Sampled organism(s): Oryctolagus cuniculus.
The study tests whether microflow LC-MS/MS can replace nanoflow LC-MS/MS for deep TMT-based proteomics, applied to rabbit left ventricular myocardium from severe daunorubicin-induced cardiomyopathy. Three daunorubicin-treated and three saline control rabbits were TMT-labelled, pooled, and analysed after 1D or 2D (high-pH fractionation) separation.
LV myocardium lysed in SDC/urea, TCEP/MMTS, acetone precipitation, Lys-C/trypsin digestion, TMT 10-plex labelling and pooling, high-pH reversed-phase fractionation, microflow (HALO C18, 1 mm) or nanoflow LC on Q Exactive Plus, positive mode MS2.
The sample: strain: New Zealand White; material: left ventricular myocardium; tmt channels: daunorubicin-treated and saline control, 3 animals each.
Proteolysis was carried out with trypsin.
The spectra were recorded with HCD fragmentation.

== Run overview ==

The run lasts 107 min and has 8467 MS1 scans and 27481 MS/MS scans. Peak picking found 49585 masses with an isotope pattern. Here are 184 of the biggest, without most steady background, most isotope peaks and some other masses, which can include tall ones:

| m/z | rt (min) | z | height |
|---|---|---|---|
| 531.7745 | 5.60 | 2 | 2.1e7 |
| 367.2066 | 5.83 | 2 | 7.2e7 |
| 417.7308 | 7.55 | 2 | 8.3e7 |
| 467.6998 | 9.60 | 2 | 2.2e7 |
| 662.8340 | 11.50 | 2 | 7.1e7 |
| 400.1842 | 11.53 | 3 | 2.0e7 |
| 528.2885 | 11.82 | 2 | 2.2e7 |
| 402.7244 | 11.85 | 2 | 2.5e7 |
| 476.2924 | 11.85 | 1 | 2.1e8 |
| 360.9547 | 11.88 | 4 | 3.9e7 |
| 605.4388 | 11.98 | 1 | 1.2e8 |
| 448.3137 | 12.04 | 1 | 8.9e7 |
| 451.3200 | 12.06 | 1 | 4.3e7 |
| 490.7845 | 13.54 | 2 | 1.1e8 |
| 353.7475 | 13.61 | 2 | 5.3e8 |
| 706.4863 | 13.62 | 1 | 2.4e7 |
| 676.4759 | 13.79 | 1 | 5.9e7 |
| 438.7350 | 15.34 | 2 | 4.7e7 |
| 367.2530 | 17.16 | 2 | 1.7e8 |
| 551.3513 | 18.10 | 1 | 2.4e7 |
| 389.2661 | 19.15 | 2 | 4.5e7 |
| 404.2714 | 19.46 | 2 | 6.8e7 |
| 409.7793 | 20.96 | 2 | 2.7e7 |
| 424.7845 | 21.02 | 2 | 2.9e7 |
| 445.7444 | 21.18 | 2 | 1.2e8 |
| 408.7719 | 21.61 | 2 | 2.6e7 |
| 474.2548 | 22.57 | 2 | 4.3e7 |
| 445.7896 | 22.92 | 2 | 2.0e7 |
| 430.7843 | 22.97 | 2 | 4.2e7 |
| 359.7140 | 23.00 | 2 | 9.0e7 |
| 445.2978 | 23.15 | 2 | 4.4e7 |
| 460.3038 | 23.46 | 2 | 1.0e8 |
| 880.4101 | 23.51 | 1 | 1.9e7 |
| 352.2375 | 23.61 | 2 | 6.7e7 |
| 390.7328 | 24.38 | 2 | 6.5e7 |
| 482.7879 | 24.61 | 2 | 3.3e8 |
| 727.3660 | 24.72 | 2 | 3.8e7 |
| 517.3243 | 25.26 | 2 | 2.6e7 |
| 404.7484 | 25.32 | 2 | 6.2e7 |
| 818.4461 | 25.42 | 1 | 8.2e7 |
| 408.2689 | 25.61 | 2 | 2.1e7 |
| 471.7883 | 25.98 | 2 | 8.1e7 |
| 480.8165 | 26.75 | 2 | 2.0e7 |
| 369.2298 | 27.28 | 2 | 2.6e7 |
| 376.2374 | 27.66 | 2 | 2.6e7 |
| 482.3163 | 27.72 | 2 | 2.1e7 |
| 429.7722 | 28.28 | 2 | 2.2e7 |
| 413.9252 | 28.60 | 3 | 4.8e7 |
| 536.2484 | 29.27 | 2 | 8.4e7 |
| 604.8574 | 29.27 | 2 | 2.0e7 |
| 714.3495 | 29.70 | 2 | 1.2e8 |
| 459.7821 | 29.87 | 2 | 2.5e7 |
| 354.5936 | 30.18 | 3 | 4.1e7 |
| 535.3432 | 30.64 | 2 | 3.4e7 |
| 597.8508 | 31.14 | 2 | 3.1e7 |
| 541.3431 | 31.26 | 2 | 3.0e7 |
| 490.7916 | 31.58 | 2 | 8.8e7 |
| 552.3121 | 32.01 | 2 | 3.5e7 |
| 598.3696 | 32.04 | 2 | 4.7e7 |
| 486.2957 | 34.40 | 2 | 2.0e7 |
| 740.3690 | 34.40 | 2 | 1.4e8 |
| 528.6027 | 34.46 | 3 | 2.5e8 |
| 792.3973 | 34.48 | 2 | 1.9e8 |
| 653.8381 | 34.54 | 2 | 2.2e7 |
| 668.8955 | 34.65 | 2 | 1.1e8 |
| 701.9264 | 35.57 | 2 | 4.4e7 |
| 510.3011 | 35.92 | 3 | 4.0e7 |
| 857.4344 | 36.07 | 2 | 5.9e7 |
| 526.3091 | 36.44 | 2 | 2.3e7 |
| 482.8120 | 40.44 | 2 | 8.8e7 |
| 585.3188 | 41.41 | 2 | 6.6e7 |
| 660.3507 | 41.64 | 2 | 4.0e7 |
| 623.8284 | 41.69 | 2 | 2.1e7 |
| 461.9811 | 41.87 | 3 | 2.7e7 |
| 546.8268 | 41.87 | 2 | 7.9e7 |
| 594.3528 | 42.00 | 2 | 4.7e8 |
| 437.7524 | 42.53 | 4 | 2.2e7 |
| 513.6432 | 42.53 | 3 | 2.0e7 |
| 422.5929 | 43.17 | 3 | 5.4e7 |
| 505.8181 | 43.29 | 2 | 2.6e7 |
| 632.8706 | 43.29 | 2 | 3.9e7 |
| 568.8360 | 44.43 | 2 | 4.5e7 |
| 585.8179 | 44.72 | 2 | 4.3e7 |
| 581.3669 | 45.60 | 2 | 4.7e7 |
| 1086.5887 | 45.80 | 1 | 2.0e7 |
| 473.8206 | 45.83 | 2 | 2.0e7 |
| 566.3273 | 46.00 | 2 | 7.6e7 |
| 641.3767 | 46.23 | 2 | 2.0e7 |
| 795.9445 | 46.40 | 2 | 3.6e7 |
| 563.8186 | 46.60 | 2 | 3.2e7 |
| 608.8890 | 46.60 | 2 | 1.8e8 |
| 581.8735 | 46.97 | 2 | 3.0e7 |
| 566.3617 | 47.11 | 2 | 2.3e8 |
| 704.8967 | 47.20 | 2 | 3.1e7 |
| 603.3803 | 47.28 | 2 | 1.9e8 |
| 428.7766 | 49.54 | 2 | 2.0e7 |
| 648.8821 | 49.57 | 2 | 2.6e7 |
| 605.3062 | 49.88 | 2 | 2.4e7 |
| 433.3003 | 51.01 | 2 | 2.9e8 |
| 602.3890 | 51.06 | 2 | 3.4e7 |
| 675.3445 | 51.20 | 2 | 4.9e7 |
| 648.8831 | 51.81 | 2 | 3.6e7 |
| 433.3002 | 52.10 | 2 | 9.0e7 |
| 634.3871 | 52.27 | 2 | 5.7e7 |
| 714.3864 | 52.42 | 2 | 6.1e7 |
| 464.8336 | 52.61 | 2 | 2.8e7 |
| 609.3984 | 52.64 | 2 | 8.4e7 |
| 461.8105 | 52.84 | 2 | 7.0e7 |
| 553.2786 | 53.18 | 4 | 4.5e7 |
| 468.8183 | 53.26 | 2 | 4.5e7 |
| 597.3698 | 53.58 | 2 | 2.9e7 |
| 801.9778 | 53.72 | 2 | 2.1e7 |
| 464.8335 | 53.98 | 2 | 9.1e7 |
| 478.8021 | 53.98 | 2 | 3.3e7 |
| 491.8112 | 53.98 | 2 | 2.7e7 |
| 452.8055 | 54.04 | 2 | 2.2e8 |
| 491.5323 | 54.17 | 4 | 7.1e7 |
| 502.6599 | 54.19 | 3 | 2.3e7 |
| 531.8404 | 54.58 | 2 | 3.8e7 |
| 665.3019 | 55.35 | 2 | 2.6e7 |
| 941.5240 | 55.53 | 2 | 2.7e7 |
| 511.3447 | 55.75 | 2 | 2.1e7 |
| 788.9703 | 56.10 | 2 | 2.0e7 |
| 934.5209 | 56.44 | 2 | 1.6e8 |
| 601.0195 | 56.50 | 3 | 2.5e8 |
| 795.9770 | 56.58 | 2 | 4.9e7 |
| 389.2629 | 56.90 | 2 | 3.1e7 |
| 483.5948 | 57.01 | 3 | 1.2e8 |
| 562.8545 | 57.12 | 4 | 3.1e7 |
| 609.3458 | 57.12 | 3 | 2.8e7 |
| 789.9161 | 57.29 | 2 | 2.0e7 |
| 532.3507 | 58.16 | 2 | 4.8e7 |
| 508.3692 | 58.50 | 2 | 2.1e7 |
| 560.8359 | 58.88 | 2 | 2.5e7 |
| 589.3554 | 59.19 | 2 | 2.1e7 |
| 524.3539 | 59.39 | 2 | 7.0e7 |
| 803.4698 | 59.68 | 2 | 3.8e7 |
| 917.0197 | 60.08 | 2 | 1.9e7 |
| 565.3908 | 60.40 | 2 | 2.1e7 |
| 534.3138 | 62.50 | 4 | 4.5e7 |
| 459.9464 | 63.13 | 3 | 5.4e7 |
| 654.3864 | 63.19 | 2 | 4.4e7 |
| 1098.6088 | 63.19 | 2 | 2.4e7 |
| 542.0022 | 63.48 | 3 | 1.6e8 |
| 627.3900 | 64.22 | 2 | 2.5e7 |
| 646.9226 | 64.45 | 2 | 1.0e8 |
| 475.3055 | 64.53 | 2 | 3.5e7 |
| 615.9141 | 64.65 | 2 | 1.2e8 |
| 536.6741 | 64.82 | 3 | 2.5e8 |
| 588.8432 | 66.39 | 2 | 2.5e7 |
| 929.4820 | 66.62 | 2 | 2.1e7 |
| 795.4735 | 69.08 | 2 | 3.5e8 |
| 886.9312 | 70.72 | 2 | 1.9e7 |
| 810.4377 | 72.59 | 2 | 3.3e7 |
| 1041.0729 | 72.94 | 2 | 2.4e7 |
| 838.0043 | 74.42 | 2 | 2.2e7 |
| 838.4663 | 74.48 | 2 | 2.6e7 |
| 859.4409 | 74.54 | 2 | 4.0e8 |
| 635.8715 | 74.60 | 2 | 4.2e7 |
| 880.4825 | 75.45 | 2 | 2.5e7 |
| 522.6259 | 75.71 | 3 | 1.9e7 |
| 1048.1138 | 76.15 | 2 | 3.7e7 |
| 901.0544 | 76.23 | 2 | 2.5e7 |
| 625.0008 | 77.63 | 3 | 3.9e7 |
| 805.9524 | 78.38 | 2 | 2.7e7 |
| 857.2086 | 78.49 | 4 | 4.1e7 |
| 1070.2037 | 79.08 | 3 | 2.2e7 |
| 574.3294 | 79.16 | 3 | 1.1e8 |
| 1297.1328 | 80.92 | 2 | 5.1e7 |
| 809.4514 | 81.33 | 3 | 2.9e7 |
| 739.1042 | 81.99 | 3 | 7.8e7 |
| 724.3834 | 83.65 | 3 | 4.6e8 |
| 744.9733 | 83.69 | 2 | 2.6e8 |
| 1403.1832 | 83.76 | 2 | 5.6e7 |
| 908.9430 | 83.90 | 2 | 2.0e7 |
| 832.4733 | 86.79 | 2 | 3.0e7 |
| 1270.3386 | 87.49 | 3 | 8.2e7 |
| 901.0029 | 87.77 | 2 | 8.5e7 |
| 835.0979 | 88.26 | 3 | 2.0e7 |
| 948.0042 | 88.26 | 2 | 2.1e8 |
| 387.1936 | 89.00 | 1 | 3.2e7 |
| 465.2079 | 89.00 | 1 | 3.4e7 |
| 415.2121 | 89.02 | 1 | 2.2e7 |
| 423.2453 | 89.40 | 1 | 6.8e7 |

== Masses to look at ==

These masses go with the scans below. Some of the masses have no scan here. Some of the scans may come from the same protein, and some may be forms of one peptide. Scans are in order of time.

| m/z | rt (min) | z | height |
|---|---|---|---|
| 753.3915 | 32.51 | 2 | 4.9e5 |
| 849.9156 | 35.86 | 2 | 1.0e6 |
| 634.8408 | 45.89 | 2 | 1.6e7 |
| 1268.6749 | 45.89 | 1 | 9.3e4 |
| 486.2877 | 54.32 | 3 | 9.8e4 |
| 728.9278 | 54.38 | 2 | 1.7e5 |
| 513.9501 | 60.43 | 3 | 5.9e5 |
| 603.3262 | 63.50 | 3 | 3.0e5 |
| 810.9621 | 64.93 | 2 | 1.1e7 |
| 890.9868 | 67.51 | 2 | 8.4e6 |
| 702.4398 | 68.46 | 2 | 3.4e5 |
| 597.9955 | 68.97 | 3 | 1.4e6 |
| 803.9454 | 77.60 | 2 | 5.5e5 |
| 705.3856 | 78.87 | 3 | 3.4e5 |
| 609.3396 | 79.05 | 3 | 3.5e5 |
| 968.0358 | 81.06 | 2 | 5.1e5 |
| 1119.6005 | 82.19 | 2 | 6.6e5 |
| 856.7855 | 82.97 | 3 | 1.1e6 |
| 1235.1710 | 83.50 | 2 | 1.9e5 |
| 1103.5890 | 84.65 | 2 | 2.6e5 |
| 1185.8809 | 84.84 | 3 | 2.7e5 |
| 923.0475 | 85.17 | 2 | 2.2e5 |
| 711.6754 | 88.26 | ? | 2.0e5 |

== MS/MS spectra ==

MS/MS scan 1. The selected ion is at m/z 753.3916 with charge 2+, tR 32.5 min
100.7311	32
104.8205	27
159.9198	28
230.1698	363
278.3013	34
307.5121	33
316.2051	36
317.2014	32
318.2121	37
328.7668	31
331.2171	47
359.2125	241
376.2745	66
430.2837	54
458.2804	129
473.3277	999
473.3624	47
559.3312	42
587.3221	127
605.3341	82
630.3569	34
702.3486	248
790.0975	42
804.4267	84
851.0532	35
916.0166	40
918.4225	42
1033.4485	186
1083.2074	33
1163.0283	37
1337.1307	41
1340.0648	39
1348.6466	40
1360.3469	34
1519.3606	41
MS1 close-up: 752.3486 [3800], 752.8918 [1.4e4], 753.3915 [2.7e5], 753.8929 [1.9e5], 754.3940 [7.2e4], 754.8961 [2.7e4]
Proposed sequence: [TMT6plex]-EVEN[Deamidated]SEDPK[TMT6plex]
Confidence: 99%
Source protein: Vinculin (VCL, A0A5F9D1N8)
Fragment annotation: 376.27 -> y(1); 473.33 -> y(2); 804.43 -> y(5); 359.21 -> b(1); 458.28 -> b(2); 587.32 -> b(3); 702.35 -> b(4); 918.42 -> b(6); 1033.45 -> b(7); 331.22 -> a(1); 430.28 -> a(2); 559.33 -> a(3); 230.17 -> tag ion

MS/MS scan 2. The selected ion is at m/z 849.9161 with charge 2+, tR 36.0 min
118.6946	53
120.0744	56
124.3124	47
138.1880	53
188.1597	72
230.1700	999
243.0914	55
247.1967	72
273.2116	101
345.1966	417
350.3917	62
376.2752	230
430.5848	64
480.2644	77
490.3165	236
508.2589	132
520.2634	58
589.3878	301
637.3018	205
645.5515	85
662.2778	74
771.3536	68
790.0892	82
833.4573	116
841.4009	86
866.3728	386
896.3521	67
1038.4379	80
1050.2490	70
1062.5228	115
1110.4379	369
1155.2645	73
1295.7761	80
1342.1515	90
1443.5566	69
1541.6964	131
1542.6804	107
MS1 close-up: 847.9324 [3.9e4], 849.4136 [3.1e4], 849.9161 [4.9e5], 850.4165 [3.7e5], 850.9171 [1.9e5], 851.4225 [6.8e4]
Proposed sequence: [TMT6plex]-DYENDEDVNK[TMT6plex]
Confidence: 99%
Source protein: Trafficking protein particle complex subunit (TRAPPC3, G1T0H7)
Fragment annotation: 376.28 -> y(1); 490.32 -> y(2); 589.39 -> y(3); 833.46 -> y(5); 1062.52 -> y(7); 345.20 -> b(1); 508.26 -> b(2); 637.30 -> b(3); 866.37 -> b(5); 1110.44 -> b(7); 480.26 -> a(2); 841.40 -> parent-17(2+); 230.17 -> tag ion

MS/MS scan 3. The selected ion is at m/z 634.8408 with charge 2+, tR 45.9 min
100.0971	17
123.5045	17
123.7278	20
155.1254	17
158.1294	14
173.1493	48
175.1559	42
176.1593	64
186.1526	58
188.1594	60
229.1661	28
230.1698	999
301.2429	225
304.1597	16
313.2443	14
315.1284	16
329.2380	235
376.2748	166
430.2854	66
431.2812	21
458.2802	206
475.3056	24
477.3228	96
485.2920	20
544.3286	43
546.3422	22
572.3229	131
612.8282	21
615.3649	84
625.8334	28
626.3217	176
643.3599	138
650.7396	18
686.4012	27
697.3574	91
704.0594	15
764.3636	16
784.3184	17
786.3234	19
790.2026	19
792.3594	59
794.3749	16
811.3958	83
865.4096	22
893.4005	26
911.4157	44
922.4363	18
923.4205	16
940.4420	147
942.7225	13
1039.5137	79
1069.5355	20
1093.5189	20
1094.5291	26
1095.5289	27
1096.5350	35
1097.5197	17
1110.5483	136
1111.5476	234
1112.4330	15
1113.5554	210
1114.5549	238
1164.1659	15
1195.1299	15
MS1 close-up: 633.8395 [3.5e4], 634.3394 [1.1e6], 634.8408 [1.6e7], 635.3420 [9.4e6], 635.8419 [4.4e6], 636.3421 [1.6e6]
Proposed sequence: [TMT6plex]-VENAC[Methylthio]TK[TMT6plex]
Confidence: 99%
Source protein: Vinculin (VCL, A0A5F9D1N8)
Fragment annotation: 376.27 -> y(1); 477.32 -> y(2); 626.32 -> y(3); 697.36 -> y(4); 811.40 -> y(5); 940.44 -> y(6); 329.24 -> b(1); 458.28 -> b(2); 572.32 -> b(3); 643.36 -> b(4); 792.36 -> b(5); 893.40 -> b(6); 794.37 -> y(5)-17; 922.44 -> y(6)-18; 923.42 -> y(6)-17; 301.24 -> a(1); 430.29 -> a(2); 544.33 -> a(3); 615.36 -> a(4); 764.36 -> a(5); 865.41 -> a(6); 625.83 -> parent-18(2+); 315.13 -> int ENA; 230.17 -> tag ion

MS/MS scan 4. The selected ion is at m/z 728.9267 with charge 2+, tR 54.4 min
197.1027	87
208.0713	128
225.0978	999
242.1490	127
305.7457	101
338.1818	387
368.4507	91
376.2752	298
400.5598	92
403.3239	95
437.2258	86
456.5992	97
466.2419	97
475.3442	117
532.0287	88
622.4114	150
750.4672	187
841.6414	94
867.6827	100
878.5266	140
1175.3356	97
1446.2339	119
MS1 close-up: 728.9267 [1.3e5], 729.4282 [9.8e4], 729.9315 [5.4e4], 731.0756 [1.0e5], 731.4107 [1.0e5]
Proposed sequence: SHLQLQQFVK[TMT6plex]
Confidence: 99%
Source protein: Cytochrome P450 2J1 (CYP2J1, P52786)
Fragment annotation: 376.28 -> y(1); 475.34 -> y(2); 622.41 -> y(3); 750.47 -> y(4); 878.53 -> y(5); 225.10 -> b(2); 338.18 -> b(3); 466.24 -> b(4); 197.10 -> a(2); 242.15 -> int LQ

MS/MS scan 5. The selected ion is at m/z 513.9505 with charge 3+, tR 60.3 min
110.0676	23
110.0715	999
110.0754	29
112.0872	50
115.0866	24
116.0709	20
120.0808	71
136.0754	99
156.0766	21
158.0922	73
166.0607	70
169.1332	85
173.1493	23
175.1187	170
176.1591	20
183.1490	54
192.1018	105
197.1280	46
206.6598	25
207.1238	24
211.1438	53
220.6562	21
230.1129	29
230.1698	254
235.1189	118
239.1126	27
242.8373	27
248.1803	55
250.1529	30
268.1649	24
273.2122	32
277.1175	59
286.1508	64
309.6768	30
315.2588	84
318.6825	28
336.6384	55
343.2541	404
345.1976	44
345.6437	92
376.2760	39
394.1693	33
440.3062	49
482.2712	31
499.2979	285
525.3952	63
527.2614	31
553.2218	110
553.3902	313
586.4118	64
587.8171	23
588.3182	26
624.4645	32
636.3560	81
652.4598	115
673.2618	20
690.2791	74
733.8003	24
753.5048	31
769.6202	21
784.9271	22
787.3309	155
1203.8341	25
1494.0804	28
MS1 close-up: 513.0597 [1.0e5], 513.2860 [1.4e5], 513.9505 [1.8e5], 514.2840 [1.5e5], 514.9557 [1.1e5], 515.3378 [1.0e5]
Proposed sequence: [TMT6plex]-LPLVTPHTQC[Methylthio]R
Confidence: 98%
Source protein: 26S proteasome regulatory subunit 4 (PSMC1, G1SQL0)
Fragment annotation: 175.12 -> y(1); 553.22 -> y(4); 277.12 -> y(4)(2+); 690.28 -> y(5); 345.64 -> y(5)(2+); 787.33 -> y(6); 394.17 -> y(6)(2+); 343.25 -> b(1); 440.31 -> b(2); 553.39 -> b(3); 652.46 -> b(4); 753.50 -> b(5); 158.09 -> y(1)-17; 336.64 -> y(5)-18(2+); 315.26 -> a(1); 525.40 -> a(3); 624.46 -> a(4); 183.15 -> int PL-28; 207.12 -> int PH-28; 211.14 -> int PL; 230.11 -> int TQ; 235.12 -> int PH; 239.11 -> int HT; 110.07 -> immonium H; 112.09 -> immonium R-17; 230.17 -> tag ion

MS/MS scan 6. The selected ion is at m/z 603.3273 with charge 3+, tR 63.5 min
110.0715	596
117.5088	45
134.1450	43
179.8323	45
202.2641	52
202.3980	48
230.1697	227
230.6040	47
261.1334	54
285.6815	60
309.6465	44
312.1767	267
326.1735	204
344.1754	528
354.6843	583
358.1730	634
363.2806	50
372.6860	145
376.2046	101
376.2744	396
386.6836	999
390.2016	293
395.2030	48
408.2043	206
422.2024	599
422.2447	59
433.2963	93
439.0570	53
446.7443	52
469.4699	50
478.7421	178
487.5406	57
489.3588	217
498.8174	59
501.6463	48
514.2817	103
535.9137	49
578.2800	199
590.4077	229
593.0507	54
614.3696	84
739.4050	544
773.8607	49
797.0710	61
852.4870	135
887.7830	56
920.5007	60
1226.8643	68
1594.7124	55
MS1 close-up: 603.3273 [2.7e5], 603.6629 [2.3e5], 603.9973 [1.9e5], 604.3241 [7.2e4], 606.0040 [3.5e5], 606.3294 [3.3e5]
Proposed sequence: [TMT6plex]-SM[Oxidation]GGHGALIC[Methylthio]TLK[TMT6plex]
Confidence: 99%
Source protein: S-formylglutathione hydrolase (ESD, A0A5F9CIR3)
Fragment annotation: 376.27 -> y(1); 489.36 -> y(2); 590.41 -> y(3); 739.41 -> y(4); 852.49 -> y(5); 578.28 -> b(4); 358.17 -> b(5)(2+); 386.68 -> b(6)(2+); 422.20 -> b(7)(2+); 478.74 -> b(8)(2+); 514.28 -> b(4)-64; 110.07 -> immonium H; 230.17 -> tag ion

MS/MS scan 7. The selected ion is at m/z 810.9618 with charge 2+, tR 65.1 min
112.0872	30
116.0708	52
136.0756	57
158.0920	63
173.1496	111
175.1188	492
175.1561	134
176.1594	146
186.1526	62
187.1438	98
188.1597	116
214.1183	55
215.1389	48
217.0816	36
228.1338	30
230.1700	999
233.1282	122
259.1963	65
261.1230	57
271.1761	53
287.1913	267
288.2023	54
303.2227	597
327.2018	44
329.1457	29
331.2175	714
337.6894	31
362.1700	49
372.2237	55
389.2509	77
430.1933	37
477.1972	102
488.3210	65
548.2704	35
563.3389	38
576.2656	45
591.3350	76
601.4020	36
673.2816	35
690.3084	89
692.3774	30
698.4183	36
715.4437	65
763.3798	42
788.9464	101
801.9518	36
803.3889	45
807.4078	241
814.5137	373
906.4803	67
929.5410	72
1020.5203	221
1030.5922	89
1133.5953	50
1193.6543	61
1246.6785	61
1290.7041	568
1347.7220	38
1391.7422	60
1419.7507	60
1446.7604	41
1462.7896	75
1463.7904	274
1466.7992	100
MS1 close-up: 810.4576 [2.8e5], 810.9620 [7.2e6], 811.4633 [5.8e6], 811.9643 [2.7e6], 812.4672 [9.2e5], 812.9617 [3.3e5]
Proposed sequence: [TMT6plex]-TPYTDVNIVTIR
Confidence: 99%
Source protein: Isocitrate dehydrogenase [NAD] subunit, mitochondrial (IDH3A, A0A5F9DEX9)
Fragment annotation: 175.12 -> y(1); 288.20 -> y(2); 389.25 -> y(3); 488.32 -> y(4); 601.40 -> y(5); 715.44 -> y(6); 814.51 -> y(7); 929.54 -> y(8); 1030.59 -> y(9); 1193.65 -> y(10); 1290.70 -> y(11); 331.22 -> b(1); 591.34 -> b(3); 692.38 -> b(4); 807.41 -> b(5); 906.48 -> b(6); 1020.52 -> b(7); 1133.60 -> b(8); 158.09 -> y(1)-17; 271.18 -> y(2)-17; 372.22 -> y(3)-17; 698.42 -> y(6)-17; 303.22 -> a(1); 563.34 -> a(3); 801.95 -> parent-18(2+); 187.14 -> int TI-28; 214.12 -> int VN; 215.14 -> int TI; 217.08 -> int TD; 228.13 -> int NI; 233.13 -> int PY-28; 261.12 -> int PY; 327.20 -> int VNI; 329.15 -> int DVN; 362.17 -> int PYT; 430.19 -> int TDVN; 477.20 -> int PYTD; 576.27 -> int PYTDV; 690.31 -> int PYTDVN; 112.09 -> immonium R-17; 136.08 -> immonium Y; 230.17 -> tag ion

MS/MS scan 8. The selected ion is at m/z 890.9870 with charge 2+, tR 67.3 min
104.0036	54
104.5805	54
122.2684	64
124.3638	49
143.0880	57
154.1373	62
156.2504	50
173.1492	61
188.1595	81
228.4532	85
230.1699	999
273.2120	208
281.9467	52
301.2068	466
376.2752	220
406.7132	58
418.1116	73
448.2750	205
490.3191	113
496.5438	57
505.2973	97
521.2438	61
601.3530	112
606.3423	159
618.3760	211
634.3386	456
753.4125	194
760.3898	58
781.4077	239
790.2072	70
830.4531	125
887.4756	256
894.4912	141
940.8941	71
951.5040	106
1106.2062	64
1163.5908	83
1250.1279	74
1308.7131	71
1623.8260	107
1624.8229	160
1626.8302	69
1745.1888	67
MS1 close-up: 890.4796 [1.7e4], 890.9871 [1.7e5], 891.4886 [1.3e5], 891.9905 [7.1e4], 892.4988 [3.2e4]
Proposed sequence: [TMT6plex]-AFGEFLGPDQNK[TMT6plex]
Confidence: 99%
Source protein: S-formylglutathione hydrolase (ESD, A0A5F9CIR3)
Fragment annotation: 376.28 -> y(1); 490.32 -> y(2); 618.38 -> y(3); 830.45 -> y(5); 887.48 -> y(6); 301.21 -> b(1); 448.28 -> b(2); 505.30 -> b(3); 634.34 -> b(4); 781.41 -> b(5); 894.49 -> b(6); 951.50 -> b(7); 1163.59 -> b(9); 601.35 -> y(3)-17; 273.21 -> a(1); 606.34 -> a(4); 753.41 -> a(5); 230.17 -> tag ion

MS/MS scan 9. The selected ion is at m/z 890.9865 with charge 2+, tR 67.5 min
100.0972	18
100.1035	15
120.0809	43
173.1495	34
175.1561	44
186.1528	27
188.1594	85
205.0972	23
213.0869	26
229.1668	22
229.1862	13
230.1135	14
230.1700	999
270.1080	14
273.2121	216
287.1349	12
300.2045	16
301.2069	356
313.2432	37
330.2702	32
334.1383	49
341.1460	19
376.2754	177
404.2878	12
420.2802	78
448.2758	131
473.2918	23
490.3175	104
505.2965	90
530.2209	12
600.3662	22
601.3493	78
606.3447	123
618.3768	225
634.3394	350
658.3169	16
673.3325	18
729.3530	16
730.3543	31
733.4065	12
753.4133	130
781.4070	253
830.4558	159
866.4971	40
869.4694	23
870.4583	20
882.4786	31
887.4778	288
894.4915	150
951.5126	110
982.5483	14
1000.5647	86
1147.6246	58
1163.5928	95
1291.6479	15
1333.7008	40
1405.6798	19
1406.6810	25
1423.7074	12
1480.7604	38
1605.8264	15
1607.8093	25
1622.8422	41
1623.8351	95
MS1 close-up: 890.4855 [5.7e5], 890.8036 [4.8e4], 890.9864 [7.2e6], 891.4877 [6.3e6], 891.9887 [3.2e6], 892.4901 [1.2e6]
Same precursor as scan 8 and at about the same time. Shared peaks include scan 8's b(6), b(7), b(9), y(1), y(2), y(3), y(5) and y(6).
Proposed sequence: [TMT6plex]-AFGEFLGPDQNK[TMT6plex]
Confidence: 99%
Source protein: S-formylglutathione hydrolase (ESD, A0A5F9CIR3)
Fragment annotation: 376.28 -> y(1); 490.32 -> y(2); 618.38 -> y(3); 733.41 -> y(4); 830.46 -> y(5); 887.48 -> y(6); 1000.56 -> y(7); 1147.62 -> y(8); 1333.70 -> y(10); 1480.76 -> y(11); 301.21 -> b(1); 448.28 -> b(2); 505.30 -> b(3); 634.34 -> b(4); 781.41 -> b(5); 894.49 -> b(6); 951.51 -> b(7); 1163.59 -> b(9); 1291.65 -> b(10); 473.29 -> y(2)-17; 600.37 -> y(3)-18; 601.35 -> y(3)-17; 869.47 -> y(6)-18; 870.46 -> y(6)-17; 982.55 -> y(7)-18; 273.21 -> a(1); 420.28 -> a(2); 606.34 -> a(4); 753.41 -> a(5); 866.50 -> a(6); 882.48 -> parent-17(2+); 205.10 -> int FG; 213.09 -> int PD; 270.11 -> int GPD; 334.14 -> int FGE; 341.15 -> int PDQ; 120.08 -> immonium F; 230.17 -> tag ion

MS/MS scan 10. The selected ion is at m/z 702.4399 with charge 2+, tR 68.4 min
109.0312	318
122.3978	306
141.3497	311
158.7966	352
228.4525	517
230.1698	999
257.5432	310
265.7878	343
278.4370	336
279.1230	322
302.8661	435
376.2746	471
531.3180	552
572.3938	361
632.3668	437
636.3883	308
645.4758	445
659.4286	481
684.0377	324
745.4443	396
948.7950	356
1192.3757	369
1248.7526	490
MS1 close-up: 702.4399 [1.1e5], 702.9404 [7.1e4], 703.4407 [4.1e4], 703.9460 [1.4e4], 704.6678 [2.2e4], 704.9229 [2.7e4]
Proposed sequence: [TMT6plex]-MGITLSPVK[TMT6plex]
Confidence: 99%
Source protein: Cytochrome P450 2J1 (CYP2J1, P52786)
Fragment annotation: 376.27 -> y(1); 572.39 -> y(3); 659.43 -> y(4); 531.32 -> b(3); 632.37 -> b(4); 745.44 -> b(5); 230.17 -> tag ion

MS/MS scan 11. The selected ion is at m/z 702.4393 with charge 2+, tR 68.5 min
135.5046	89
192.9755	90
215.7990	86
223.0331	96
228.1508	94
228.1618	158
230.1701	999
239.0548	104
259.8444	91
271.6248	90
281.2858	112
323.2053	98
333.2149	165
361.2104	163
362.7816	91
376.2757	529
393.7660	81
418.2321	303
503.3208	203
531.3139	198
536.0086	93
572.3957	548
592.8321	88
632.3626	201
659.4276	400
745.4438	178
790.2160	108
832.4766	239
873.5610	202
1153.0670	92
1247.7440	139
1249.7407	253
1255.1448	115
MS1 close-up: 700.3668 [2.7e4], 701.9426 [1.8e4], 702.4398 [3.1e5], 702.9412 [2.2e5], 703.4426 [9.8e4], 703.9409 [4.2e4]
The same precursor as scan 10 and at about the same time. The peaks in common include that scan's b(3), b(4), b(5), y(1), y(3) and y(4).
Proposed sequence: [TMT6plex]-MGITLSPVK[TMT6plex]
Confidence: 99%
Source protein: Cytochrome P450 2J1 (CYP2J1, P52786)
Fragment annotation: 376.28 -> y(1); 572.40 -> y(3); 659.43 -> y(4); 873.56 -> y(6); 361.21 -> b(1); 418.23 -> b(2); 531.31 -> b(3); 632.36 -> b(4); 745.44 -> b(5); 832.48 -> b(6); 333.21 -> a(1); 503.32 -> a(3); 230.17 -> tag ion

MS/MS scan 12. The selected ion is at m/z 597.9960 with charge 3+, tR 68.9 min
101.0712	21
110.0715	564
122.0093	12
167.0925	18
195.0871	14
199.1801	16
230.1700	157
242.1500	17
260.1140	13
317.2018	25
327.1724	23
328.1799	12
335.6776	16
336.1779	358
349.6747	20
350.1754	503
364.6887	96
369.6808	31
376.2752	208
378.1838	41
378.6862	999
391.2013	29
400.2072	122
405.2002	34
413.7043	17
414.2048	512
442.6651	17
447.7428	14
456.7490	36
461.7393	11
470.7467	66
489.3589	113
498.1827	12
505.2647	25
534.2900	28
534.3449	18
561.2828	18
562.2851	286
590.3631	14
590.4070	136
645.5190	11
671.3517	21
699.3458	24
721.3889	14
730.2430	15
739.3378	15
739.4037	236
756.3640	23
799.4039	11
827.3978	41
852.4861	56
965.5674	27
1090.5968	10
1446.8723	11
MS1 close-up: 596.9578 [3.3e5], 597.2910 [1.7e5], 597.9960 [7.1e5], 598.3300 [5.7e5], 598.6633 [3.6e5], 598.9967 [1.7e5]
Against scan 6, this peptide measures about 15.99 Da lighter. The peaks in common include that scan's y(1), y(2), y(3), y(4) and y(5). Moved by the same mass, divided by the ion's charge: scan 6's b(4) to 562.29, b(5)(2+) to 350.18, b(6)(2+) to 378.69, b(7)(2+) to 414.20, b(8)(2+) to 470.75.
Proposed sequence: [TMT6plex]-SMGGHGALIC[Methylthio]TLK[TMT6plex]
Confidence: 99%
Source protein: S-formylglutathione hydrolase (ESD, A0A5F9CIR3)
Fragment annotation: 376.28 -> y(1); 489.36 -> y(2); 590.41 -> y(3); 739.40 -> y(4); 852.49 -> y(5); 965.57 -> y(6); 317.20 -> b(1); 505.26 -> b(3); 562.29 -> b(4); 699.35 -> b(5); 350.18 -> b(5)(2+); 756.36 -> b(6); 378.69 -> b(6)(2+); 827.40 -> b(7); 414.20 -> b(7)(2+); 470.75 -> b(8)(2+); 721.39 -> y(4)-18; 369.68 -> b(6)-18(2+); 405.20 -> b(7)-18(2+); 461.74 -> b(8)-18(2+); 534.29 -> a(4); 671.35 -> a(5); 799.40 -> a(7); 167.09 -> int GH-28; 195.09 -> int GH; 242.15 -> int GAL; 110.07 -> immonium H; 230.17 -> tag ion

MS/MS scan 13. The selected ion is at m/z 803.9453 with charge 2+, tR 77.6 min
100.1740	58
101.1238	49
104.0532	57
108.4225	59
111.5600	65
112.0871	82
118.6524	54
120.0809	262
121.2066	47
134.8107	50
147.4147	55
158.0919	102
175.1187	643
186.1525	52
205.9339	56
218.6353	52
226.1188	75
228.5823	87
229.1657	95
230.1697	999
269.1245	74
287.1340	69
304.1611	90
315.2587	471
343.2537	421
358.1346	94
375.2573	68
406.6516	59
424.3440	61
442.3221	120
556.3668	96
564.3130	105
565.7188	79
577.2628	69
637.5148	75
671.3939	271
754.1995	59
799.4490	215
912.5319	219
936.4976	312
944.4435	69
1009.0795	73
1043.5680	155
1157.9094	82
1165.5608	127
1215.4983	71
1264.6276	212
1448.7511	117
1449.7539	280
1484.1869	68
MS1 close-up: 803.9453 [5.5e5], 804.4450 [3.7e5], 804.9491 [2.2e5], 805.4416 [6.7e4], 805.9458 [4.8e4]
Proposed sequence: [TMT6plex]-IVNDQLMFLER
Confidence: 99%
Source protein: Glutamate carboxypeptidase 2 (FOLH1, G1TPI0)
Fragment annotation: 175.12 -> y(1); 304.16 -> y(2); 564.31 -> y(4); 936.50 -> y(7); 1165.56 -> y(9); 1264.63 -> y(10); 343.25 -> b(1); 442.32 -> b(2); 556.37 -> b(3); 671.39 -> b(4); 799.45 -> b(5); 912.53 -> b(6); 1043.57 -> b(7); 158.09 -> y(1)-17; 287.13 -> y(2)-17; 315.26 -> a(1); 358.13 -> int NDQ; 104.05 -> immonium M; 112.09 -> immonium R-17; 120.08 -> immonium F; 230.17 -> tag ion

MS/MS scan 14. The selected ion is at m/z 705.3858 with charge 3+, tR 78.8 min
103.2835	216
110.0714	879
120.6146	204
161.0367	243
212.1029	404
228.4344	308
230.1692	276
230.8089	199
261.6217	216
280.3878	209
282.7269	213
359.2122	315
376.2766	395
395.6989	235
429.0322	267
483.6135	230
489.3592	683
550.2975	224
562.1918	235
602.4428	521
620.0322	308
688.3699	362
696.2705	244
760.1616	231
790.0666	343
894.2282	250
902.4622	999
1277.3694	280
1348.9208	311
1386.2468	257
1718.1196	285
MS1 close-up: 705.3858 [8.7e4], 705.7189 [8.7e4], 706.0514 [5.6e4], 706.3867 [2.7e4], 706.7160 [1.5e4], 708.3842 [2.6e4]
Proposed sequence: [TMT6plex]-EIESVDLPNC[Methylthio]HLIK[TMT6plex]
Confidence: 99%
Source protein: Paraoxonase (PON2, A0A5F9DFD4)
Fragment annotation: 376.28 -> y(1); 489.36 -> y(2); 602.44 -> y(3); 550.30 -> y(7)(2+); 359.21 -> b(1); 688.37 -> b(4); 902.46 -> b(6); 212.10 -> int PN; 110.07 -> immonium H; 230.17 -> tag ion

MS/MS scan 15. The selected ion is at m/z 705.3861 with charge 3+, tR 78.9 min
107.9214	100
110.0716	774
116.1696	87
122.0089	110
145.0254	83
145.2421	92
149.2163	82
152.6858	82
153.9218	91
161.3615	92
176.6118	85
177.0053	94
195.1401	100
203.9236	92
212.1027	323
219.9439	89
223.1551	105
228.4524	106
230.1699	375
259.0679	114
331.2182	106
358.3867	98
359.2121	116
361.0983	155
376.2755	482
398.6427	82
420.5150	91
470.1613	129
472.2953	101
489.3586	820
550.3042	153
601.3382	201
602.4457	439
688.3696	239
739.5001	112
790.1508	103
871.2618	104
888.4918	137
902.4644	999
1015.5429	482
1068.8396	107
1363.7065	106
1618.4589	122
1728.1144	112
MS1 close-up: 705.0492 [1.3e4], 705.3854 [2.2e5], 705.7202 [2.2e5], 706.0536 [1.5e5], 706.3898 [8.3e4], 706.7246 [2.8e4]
Same precursor as scan 14 and at about the same time. Shared peaks include scan 14's b(1), b(4), b(6), y(1), y(2), y(3) and y(7)(2+).
Proposed sequence: [TMT6plex]-EIESVDLPNC[Methylthio]HLIK[TMT6plex]
Confidence: 99%
Source protein: Paraoxonase (PON2, A0A5F9DFD4)
Fragment annotation: 376.28 -> y(1); 489.36 -> y(2); 602.45 -> y(3); 739.50 -> y(4); 888.49 -> y(5); 550.30 -> y(7)(2+); 359.21 -> b(1); 472.30 -> b(2); 601.34 -> b(3); 688.37 -> b(4); 902.46 -> b(6); 1015.54 -> b(7); 331.22 -> a(1); 212.10 -> int PN; 361.10 -> int PNC[Methylthio]; 110.07 -> immonium H; 230.17 -> tag ion

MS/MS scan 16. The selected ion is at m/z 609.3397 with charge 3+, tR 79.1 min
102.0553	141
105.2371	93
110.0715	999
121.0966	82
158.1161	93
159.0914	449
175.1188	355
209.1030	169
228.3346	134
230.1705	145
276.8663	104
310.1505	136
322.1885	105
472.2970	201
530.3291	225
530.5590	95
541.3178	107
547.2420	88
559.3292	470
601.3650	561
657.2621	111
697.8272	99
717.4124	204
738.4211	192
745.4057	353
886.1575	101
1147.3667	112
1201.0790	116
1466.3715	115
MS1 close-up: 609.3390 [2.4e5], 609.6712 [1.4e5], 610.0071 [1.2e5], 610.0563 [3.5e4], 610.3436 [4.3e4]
Proposed sequence: [TMT6plex]-IESWLETHALLER
Confidence: 99%
Source protein: (E3-independent) E2 ubiquitin-conjugating enzyme (UBE2O, G1U3G0)
Fragment annotation: 175.12 -> y(1); 530.33 -> y(4); 601.37 -> y(5); 738.42 -> y(6); 472.30 -> b(2); 559.33 -> b(3); 745.41 -> b(4); 541.32 -> b(3)-18; 717.41 -> a(4); 209.10 -> int HA; 310.15 -> int THA; 322.19 -> int HAL; 102.06 -> immonium E; 110.07 -> immonium H; 159.09 -> immonium W; 230.17 -> tag ion

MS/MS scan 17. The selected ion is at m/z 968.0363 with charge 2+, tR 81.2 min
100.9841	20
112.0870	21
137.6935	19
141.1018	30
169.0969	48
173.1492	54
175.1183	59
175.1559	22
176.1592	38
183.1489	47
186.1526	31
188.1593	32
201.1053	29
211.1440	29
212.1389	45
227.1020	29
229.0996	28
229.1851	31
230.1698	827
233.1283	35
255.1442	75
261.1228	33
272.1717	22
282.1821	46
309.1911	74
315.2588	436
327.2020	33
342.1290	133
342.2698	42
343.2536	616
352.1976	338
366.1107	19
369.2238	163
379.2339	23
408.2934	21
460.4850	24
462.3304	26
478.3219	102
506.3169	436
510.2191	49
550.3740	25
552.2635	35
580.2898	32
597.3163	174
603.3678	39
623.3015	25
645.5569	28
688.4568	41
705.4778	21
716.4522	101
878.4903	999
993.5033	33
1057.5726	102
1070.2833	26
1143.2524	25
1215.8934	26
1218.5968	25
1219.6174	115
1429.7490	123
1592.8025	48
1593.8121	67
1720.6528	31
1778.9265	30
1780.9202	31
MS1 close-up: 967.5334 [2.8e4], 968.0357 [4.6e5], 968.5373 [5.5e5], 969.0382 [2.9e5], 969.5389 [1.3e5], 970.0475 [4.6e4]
Proposed sequence: [TMT6plex]-IYPLPEDPAIPMPPR
Confidence: 99%
Source protein: Dysferlin (DYSF, G1U436)
Fragment annotation: 175.12 -> y(1); 272.17 -> y(2); 369.22 -> y(3); 597.32 -> y(5); 878.49 -> y(8); 1219.62 -> y(11); 1429.75 -> y(13); 1592.80 -> y(14); 343.25 -> b(1); 506.32 -> b(2); 603.37 -> b(3); 716.45 -> b(4); 1057.57 -> b(7); 255.14 -> y(2)-17; 352.20 -> y(3)-17; 580.29 -> y(5)-17; 315.26 -> a(1); 478.32 -> a(2); 688.46 -> a(4); 141.10 -> int PA-28; 169.10 -> int PA; 183.15 -> int PL-28; 201.11 -> int PM-28; 211.14 -> int PL; 227.10 -> int PE; 229.10 -> int PM; 233.13 -> int YP-28; 261.12 -> int YP; 282.18 -> int PAI; 342.13 -> int PED; 379.23 -> int PAIP; 510.22 -> int PEDPA; 552.26 -> int PLPED; 623.30 -> int PEDPAI; 112.09 -> immonium R-17; 230.17 -> tag ion; 1593.81 -> y(14) M+1

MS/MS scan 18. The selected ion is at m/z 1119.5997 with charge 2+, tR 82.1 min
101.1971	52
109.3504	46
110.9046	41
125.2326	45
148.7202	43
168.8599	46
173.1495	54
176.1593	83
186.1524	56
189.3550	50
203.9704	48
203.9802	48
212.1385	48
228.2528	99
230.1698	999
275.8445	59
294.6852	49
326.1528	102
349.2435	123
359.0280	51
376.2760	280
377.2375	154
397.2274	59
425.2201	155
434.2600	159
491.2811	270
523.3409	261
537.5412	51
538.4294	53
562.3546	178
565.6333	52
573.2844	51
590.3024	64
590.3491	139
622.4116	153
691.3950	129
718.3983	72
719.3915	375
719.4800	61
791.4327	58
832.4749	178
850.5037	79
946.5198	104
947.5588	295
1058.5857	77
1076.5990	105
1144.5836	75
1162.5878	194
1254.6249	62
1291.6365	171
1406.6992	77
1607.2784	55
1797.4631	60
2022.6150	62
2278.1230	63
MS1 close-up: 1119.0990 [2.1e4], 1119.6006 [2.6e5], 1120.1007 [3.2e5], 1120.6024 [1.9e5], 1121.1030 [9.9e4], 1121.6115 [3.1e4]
Proposed sequence: [TMT6plex]-FGGVELNTDEPPMVFK[TMT6plex]
Confidence: 99%
Source protein: Ubiquitin carboxyl-terminal hydrolase 14 (USP14, P40826)
Fragment annotation: 376.28 -> y(1); 523.34 -> y(2); 622.41 -> y(3); 850.50 -> y(5); 947.56 -> y(6); 1076.60 -> y(7); 377.24 -> b(1); 434.26 -> b(2); 491.28 -> b(3); 590.35 -> b(4); 719.39 -> b(5); 832.47 -> b(6); 946.52 -> b(7); 1162.59 -> b(9); 1291.64 -> b(10); 1058.59 -> y(7)-18; 1144.58 -> b(9)-18; 349.24 -> a(1); 562.35 -> a(4); 691.40 -> a(5); 326.15 -> int PPM; 425.22 -> int PPMV; 230.17 -> tag ion

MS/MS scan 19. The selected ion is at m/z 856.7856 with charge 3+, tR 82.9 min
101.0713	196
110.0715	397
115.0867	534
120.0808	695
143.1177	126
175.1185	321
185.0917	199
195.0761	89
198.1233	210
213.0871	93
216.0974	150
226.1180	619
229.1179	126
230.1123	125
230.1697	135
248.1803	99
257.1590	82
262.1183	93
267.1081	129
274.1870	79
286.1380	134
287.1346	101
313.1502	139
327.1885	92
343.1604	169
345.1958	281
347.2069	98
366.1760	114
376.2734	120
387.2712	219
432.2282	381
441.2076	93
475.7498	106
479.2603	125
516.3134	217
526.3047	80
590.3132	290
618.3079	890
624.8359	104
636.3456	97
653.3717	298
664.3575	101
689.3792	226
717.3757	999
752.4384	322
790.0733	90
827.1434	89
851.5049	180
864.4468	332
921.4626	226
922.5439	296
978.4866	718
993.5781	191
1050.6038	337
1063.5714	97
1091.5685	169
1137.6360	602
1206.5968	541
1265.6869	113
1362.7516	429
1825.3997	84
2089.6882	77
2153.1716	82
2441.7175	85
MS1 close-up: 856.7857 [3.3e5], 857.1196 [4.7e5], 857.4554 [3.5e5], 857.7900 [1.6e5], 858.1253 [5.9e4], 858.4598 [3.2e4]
Proposed sequence: [TMT6plex]-DSWVFGGIDPQSGAAVVHEIVR
Confidence: 99%
Source protein: Glutamate carboxypeptidase 2 (FOLH1, G1TPI0)
Fragment annotation: 175.12 -> y(1); 274.19 -> y(2); 387.27 -> y(3); 516.31 -> y(4); 653.37 -> y(5); 327.19 -> y(5)(2+); 752.44 -> y(6); 851.50 -> y(7); 922.54 -> y(8); 993.58 -> y(9); 1050.60 -> y(10); 1137.64 -> y(11); 1265.69 -> y(12); 1362.75 -> y(13); 345.20 -> b(1); 432.23 -> b(2); 618.31 -> b(3); 717.38 -> b(4); 864.45 -> b(5); 921.46 -> b(6); 978.49 -> b(7); 1091.57 -> b(8); 1206.60 -> b(9); 257.16 -> y(2)-17; 636.35 -> y(5)-17; 624.84 -> y(12)-17(2+); 590.31 -> a(3); 689.38 -> a(4); 1063.57 -> a(8); 185.09 -> int DP-28; 198.12 -> int PQ-28; 213.09 -> int DP; 216.10 -> int QS; 226.12 -> int PQ; 229.12 -> int ID; 262.12 -> int FGG; 267.11 -> int HE; 286.14 -> int GID; 287.13 -> int SGAA; 313.15 -> int PQS; 343.16 -> int GGID; 366.18 -> int VHE; 441.21 -> int PQSGA; 479.26 -> int VHEI; 101.07 -> immonium Q; 110.07 -> immonium H; 120.08 -> immonium F; 230.17 -> tag ion

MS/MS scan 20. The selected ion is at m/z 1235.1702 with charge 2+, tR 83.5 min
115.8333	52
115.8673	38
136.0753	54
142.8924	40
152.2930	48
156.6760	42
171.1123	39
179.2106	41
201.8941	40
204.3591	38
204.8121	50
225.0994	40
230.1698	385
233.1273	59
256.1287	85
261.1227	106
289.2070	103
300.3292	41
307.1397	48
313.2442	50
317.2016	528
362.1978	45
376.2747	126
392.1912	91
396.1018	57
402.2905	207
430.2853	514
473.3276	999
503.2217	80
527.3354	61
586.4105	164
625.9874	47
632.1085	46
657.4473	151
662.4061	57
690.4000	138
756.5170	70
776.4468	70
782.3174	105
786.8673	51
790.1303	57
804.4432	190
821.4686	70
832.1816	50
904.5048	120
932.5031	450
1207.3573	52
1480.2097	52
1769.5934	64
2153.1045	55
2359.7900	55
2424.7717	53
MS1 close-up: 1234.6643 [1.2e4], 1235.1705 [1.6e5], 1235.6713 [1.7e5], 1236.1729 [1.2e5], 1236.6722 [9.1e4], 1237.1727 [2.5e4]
Proposed sequence: [TMT6plex]-SLPYNQPGTC[Methylthio]YTLVALPK[TMT6plex]
Confidence: 99%
Source protein: Coatomer subunit gamma (COPG1, G1SQ22)
Fragment annotation: 376.27 -> y(1); 473.33 -> y(2); 586.41 -> y(3); 657.45 -> y(4); 756.52 -> y(5); 317.20 -> b(1); 430.29 -> b(2); 527.34 -> b(3); 690.40 -> b(4); 804.44 -> b(5); 932.50 -> b(6); 289.21 -> a(1); 402.29 -> a(2); 662.41 -> a(4); 776.45 -> a(5); 904.50 -> a(6); 171.11 -> int VA; 233.13 -> int PY-28; 256.13 -> int PGT; 261.12 -> int PY; 503.22 -> int PYNQ; 136.08 -> immonium Y; 230.17 -> tag ion

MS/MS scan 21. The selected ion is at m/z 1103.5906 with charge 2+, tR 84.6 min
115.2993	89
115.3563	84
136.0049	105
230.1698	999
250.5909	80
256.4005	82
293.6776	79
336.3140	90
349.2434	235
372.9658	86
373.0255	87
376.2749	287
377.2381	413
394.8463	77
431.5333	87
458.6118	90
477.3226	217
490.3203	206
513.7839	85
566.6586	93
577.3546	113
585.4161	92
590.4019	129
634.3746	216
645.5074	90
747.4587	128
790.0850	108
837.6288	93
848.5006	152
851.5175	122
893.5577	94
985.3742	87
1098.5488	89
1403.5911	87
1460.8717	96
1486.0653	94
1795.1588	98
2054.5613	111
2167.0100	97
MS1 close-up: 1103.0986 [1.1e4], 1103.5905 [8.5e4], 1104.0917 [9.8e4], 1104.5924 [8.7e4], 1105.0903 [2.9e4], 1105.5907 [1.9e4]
Proposed sequence: [TMT6plex]-FLSGLTC[Methylthio]TEQNFITK[TMT6plex]
Confidence: 99%
Source protein: S-formylglutathione hydrolase (ESD, A0A5F9CIR3)
Fragment annotation: 376.27 -> y(1); 477.32 -> y(2); 590.40 -> y(3); 851.52 -> y(5); 377.24 -> b(1); 490.32 -> b(2); 577.35 -> b(3); 634.37 -> b(4); 747.46 -> b(5); 848.50 -> b(6); 1098.55 -> b(8); 349.24 -> a(1); 230.17 -> tag ion

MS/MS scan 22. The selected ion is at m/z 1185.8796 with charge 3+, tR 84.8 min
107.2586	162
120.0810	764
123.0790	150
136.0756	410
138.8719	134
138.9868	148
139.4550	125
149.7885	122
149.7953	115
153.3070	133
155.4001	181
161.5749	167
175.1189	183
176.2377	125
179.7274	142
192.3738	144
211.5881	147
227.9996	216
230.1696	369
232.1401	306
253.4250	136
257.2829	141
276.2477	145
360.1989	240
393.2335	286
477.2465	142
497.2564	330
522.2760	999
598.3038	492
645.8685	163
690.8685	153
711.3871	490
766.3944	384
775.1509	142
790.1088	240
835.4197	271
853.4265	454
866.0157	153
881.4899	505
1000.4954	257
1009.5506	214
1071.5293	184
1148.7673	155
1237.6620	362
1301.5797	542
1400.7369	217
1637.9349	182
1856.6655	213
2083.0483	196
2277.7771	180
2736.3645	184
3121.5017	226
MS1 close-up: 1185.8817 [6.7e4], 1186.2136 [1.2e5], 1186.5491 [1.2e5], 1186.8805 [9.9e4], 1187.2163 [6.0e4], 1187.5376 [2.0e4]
Proposed sequence: [TMT6plex]-YEPFSFADDIGSNNC[Methylthio]GYYDLQAVLTHQGR
Confidence: 99%
Source protein: Ubiquitin carboxyl-terminal hydrolase 14 (USP14, P40826)
Fragment annotation: 175.12 -> y(1); 232.14 -> y(2); 360.20 -> y(3); 497.26 -> y(4); 598.30 -> y(5); 711.39 -> y(6); 881.49 -> y(8); 1009.55 -> y(9); 1237.66 -> y(11); 1400.74 -> y(12); 393.23 -> b(1); 522.28 -> b(2); 766.39 -> b(4); 853.43 -> b(5); 1000.50 -> b(6); 1071.53 -> b(7); 1301.58 -> b(9); 835.42 -> b(5)-18; 120.08 -> immonium F; 136.08 -> immonium Y; 230.17 -> tag ion

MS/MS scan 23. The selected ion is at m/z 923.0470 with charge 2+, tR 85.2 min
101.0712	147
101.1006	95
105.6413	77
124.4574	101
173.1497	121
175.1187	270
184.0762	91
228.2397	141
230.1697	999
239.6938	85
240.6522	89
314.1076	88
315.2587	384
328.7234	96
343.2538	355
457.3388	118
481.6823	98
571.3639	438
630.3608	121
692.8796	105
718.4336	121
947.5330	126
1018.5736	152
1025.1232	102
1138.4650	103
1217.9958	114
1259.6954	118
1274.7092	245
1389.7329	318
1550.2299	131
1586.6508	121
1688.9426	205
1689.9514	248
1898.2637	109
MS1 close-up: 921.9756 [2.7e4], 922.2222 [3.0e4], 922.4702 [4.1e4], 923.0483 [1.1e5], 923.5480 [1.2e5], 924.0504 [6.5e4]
Proposed sequence: [TMT6plex]-LLDFTQAQLLQGLR
Confidence: 99%
Source protein: NBAS subunit of NRZ tethering complex (NBAS, G1T9J3)
Fragment annotation: 175.12 -> y(1); 1274.71 -> y(11); 1389.73 -> y(12); 343.25 -> b(1); 571.36 -> b(3); 718.43 -> b(4); 947.53 -> b(6); 1018.57 -> b(7); 1259.70 -> b(9); 315.26 -> a(1); 101.07 -> immonium Q; 230.17 -> tag ion

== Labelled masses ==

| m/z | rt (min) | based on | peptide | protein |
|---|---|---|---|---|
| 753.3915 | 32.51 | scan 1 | [TMT6plex]-EVEN[Deamidated]SEDPK[TMT6plex] | VCL |
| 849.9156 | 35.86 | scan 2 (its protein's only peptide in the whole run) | [TMT6plex]-DYENDEDVNK[TMT6plex] | TRAPPC3 (rests on one peptide) |
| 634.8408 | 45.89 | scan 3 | [TMT6plex]-VENAC[Methylthio]TK[TMT6plex] | VCL |
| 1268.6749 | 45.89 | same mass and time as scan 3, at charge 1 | [TMT6plex]-VENAC[Methylthio]TK[TMT6plex] | VCL |
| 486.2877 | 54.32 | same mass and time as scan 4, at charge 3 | SHLQLQQFVK[TMT6plex] | CYP2J1 |
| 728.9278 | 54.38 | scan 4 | SHLQLQQFVK[TMT6plex] | CYP2J1 |
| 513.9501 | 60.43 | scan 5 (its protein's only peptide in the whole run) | [TMT6plex]-LPLVTPHTQC[Methylthio]R | PSMC1 (rests on one peptide) |
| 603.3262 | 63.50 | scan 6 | [TMT6plex]-SM[Oxidation]GGHGALIC[Methylthio]TLK[TMT6plex] | ESD |
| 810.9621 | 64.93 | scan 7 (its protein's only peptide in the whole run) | [TMT6plex]-TPYTDVNIVTIR | IDH3A (rests on one peptide) |
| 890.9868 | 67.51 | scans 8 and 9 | [TMT6plex]-AFGEFLGPDQNK[TMT6plex] | ESD |
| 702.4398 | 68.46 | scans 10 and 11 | [TMT6plex]-MGITLSPVK[TMT6plex] | CYP2J1 |
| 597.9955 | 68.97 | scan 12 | [TMT6plex]-SMGGHGALIC[Methylthio]TLK[TMT6plex] | ESD |
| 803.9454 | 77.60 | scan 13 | [TMT6plex]-IVNDQLMFLER | FOLH1 |
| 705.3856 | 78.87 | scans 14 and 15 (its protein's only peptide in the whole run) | [TMT6plex]-EIESVDLPNC[Methylthio]HLIK[TMT6plex] | PON2 (rests on one peptide) |
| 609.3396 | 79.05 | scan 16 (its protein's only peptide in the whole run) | [TMT6plex]-IESWLETHALLER | UBE2O (rests on one peptide) |
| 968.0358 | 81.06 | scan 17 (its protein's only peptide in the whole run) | [TMT6plex]-IYPLPEDPAIPMPPR | DYSF (rests on one peptide) |
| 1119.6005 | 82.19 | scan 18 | [TMT6plex]-FGGVELNTDEPPMVFK[TMT6plex] | USP14 |
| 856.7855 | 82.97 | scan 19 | [TMT6plex]-DSWVFGGIDPQSGAAVVHEIVR | FOLH1 |
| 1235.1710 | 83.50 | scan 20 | [TMT6plex]-SLPYNQPGTC[Methylthio]YTLVALPK[TMT6plex] | COPG1 |
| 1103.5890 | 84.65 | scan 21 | [TMT6plex]-FLSGLTC[Methylthio]TEQNFITK[TMT6plex] | ESD |
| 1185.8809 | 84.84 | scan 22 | [TMT6plex]-YEPFSFADDIGSNNC[Methylthio]GYYDLQAVLTHQGR | USP14 |
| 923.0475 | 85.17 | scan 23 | [TMT6plex]-LLDFTQAQLLQGLR | NBAS |
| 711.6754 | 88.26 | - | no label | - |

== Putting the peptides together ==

- Scans 1 and 3: 2 peptides of Vinculin (VCL, A0A5F9D1N8). These scans cover residues 169-175 and 858-866 of its 1241 residues.
- Scans 4, 10 and 11: 2 peptides of Cytochrome P450 2J1 (CYP2J1, P52786). These scans cover residues 64-73 and 484-492 of its 501 residues.
- Scans 6, 8, 9, 12 and 21: 3 peptides of S-formylglutathione hydrolase (ESD, A0A5F9CIR3). These scans cover residues 116-130, 215-227 and 253-264 of its 346 residues.
- Scans 13 and 19: 2 peptides of Glutamate carboxypeptidase 2 (FOLH1, G1TPI0). These scans cover residues 347-368 and 631-641 of its 718 residues.
- Scans 18 and 22: 2 peptides of Ubiquitin carboxyl-terminal hydrolase 14 (USP14, P40826). These scans cover residues 15-30 and 400-428 of its 493 residues.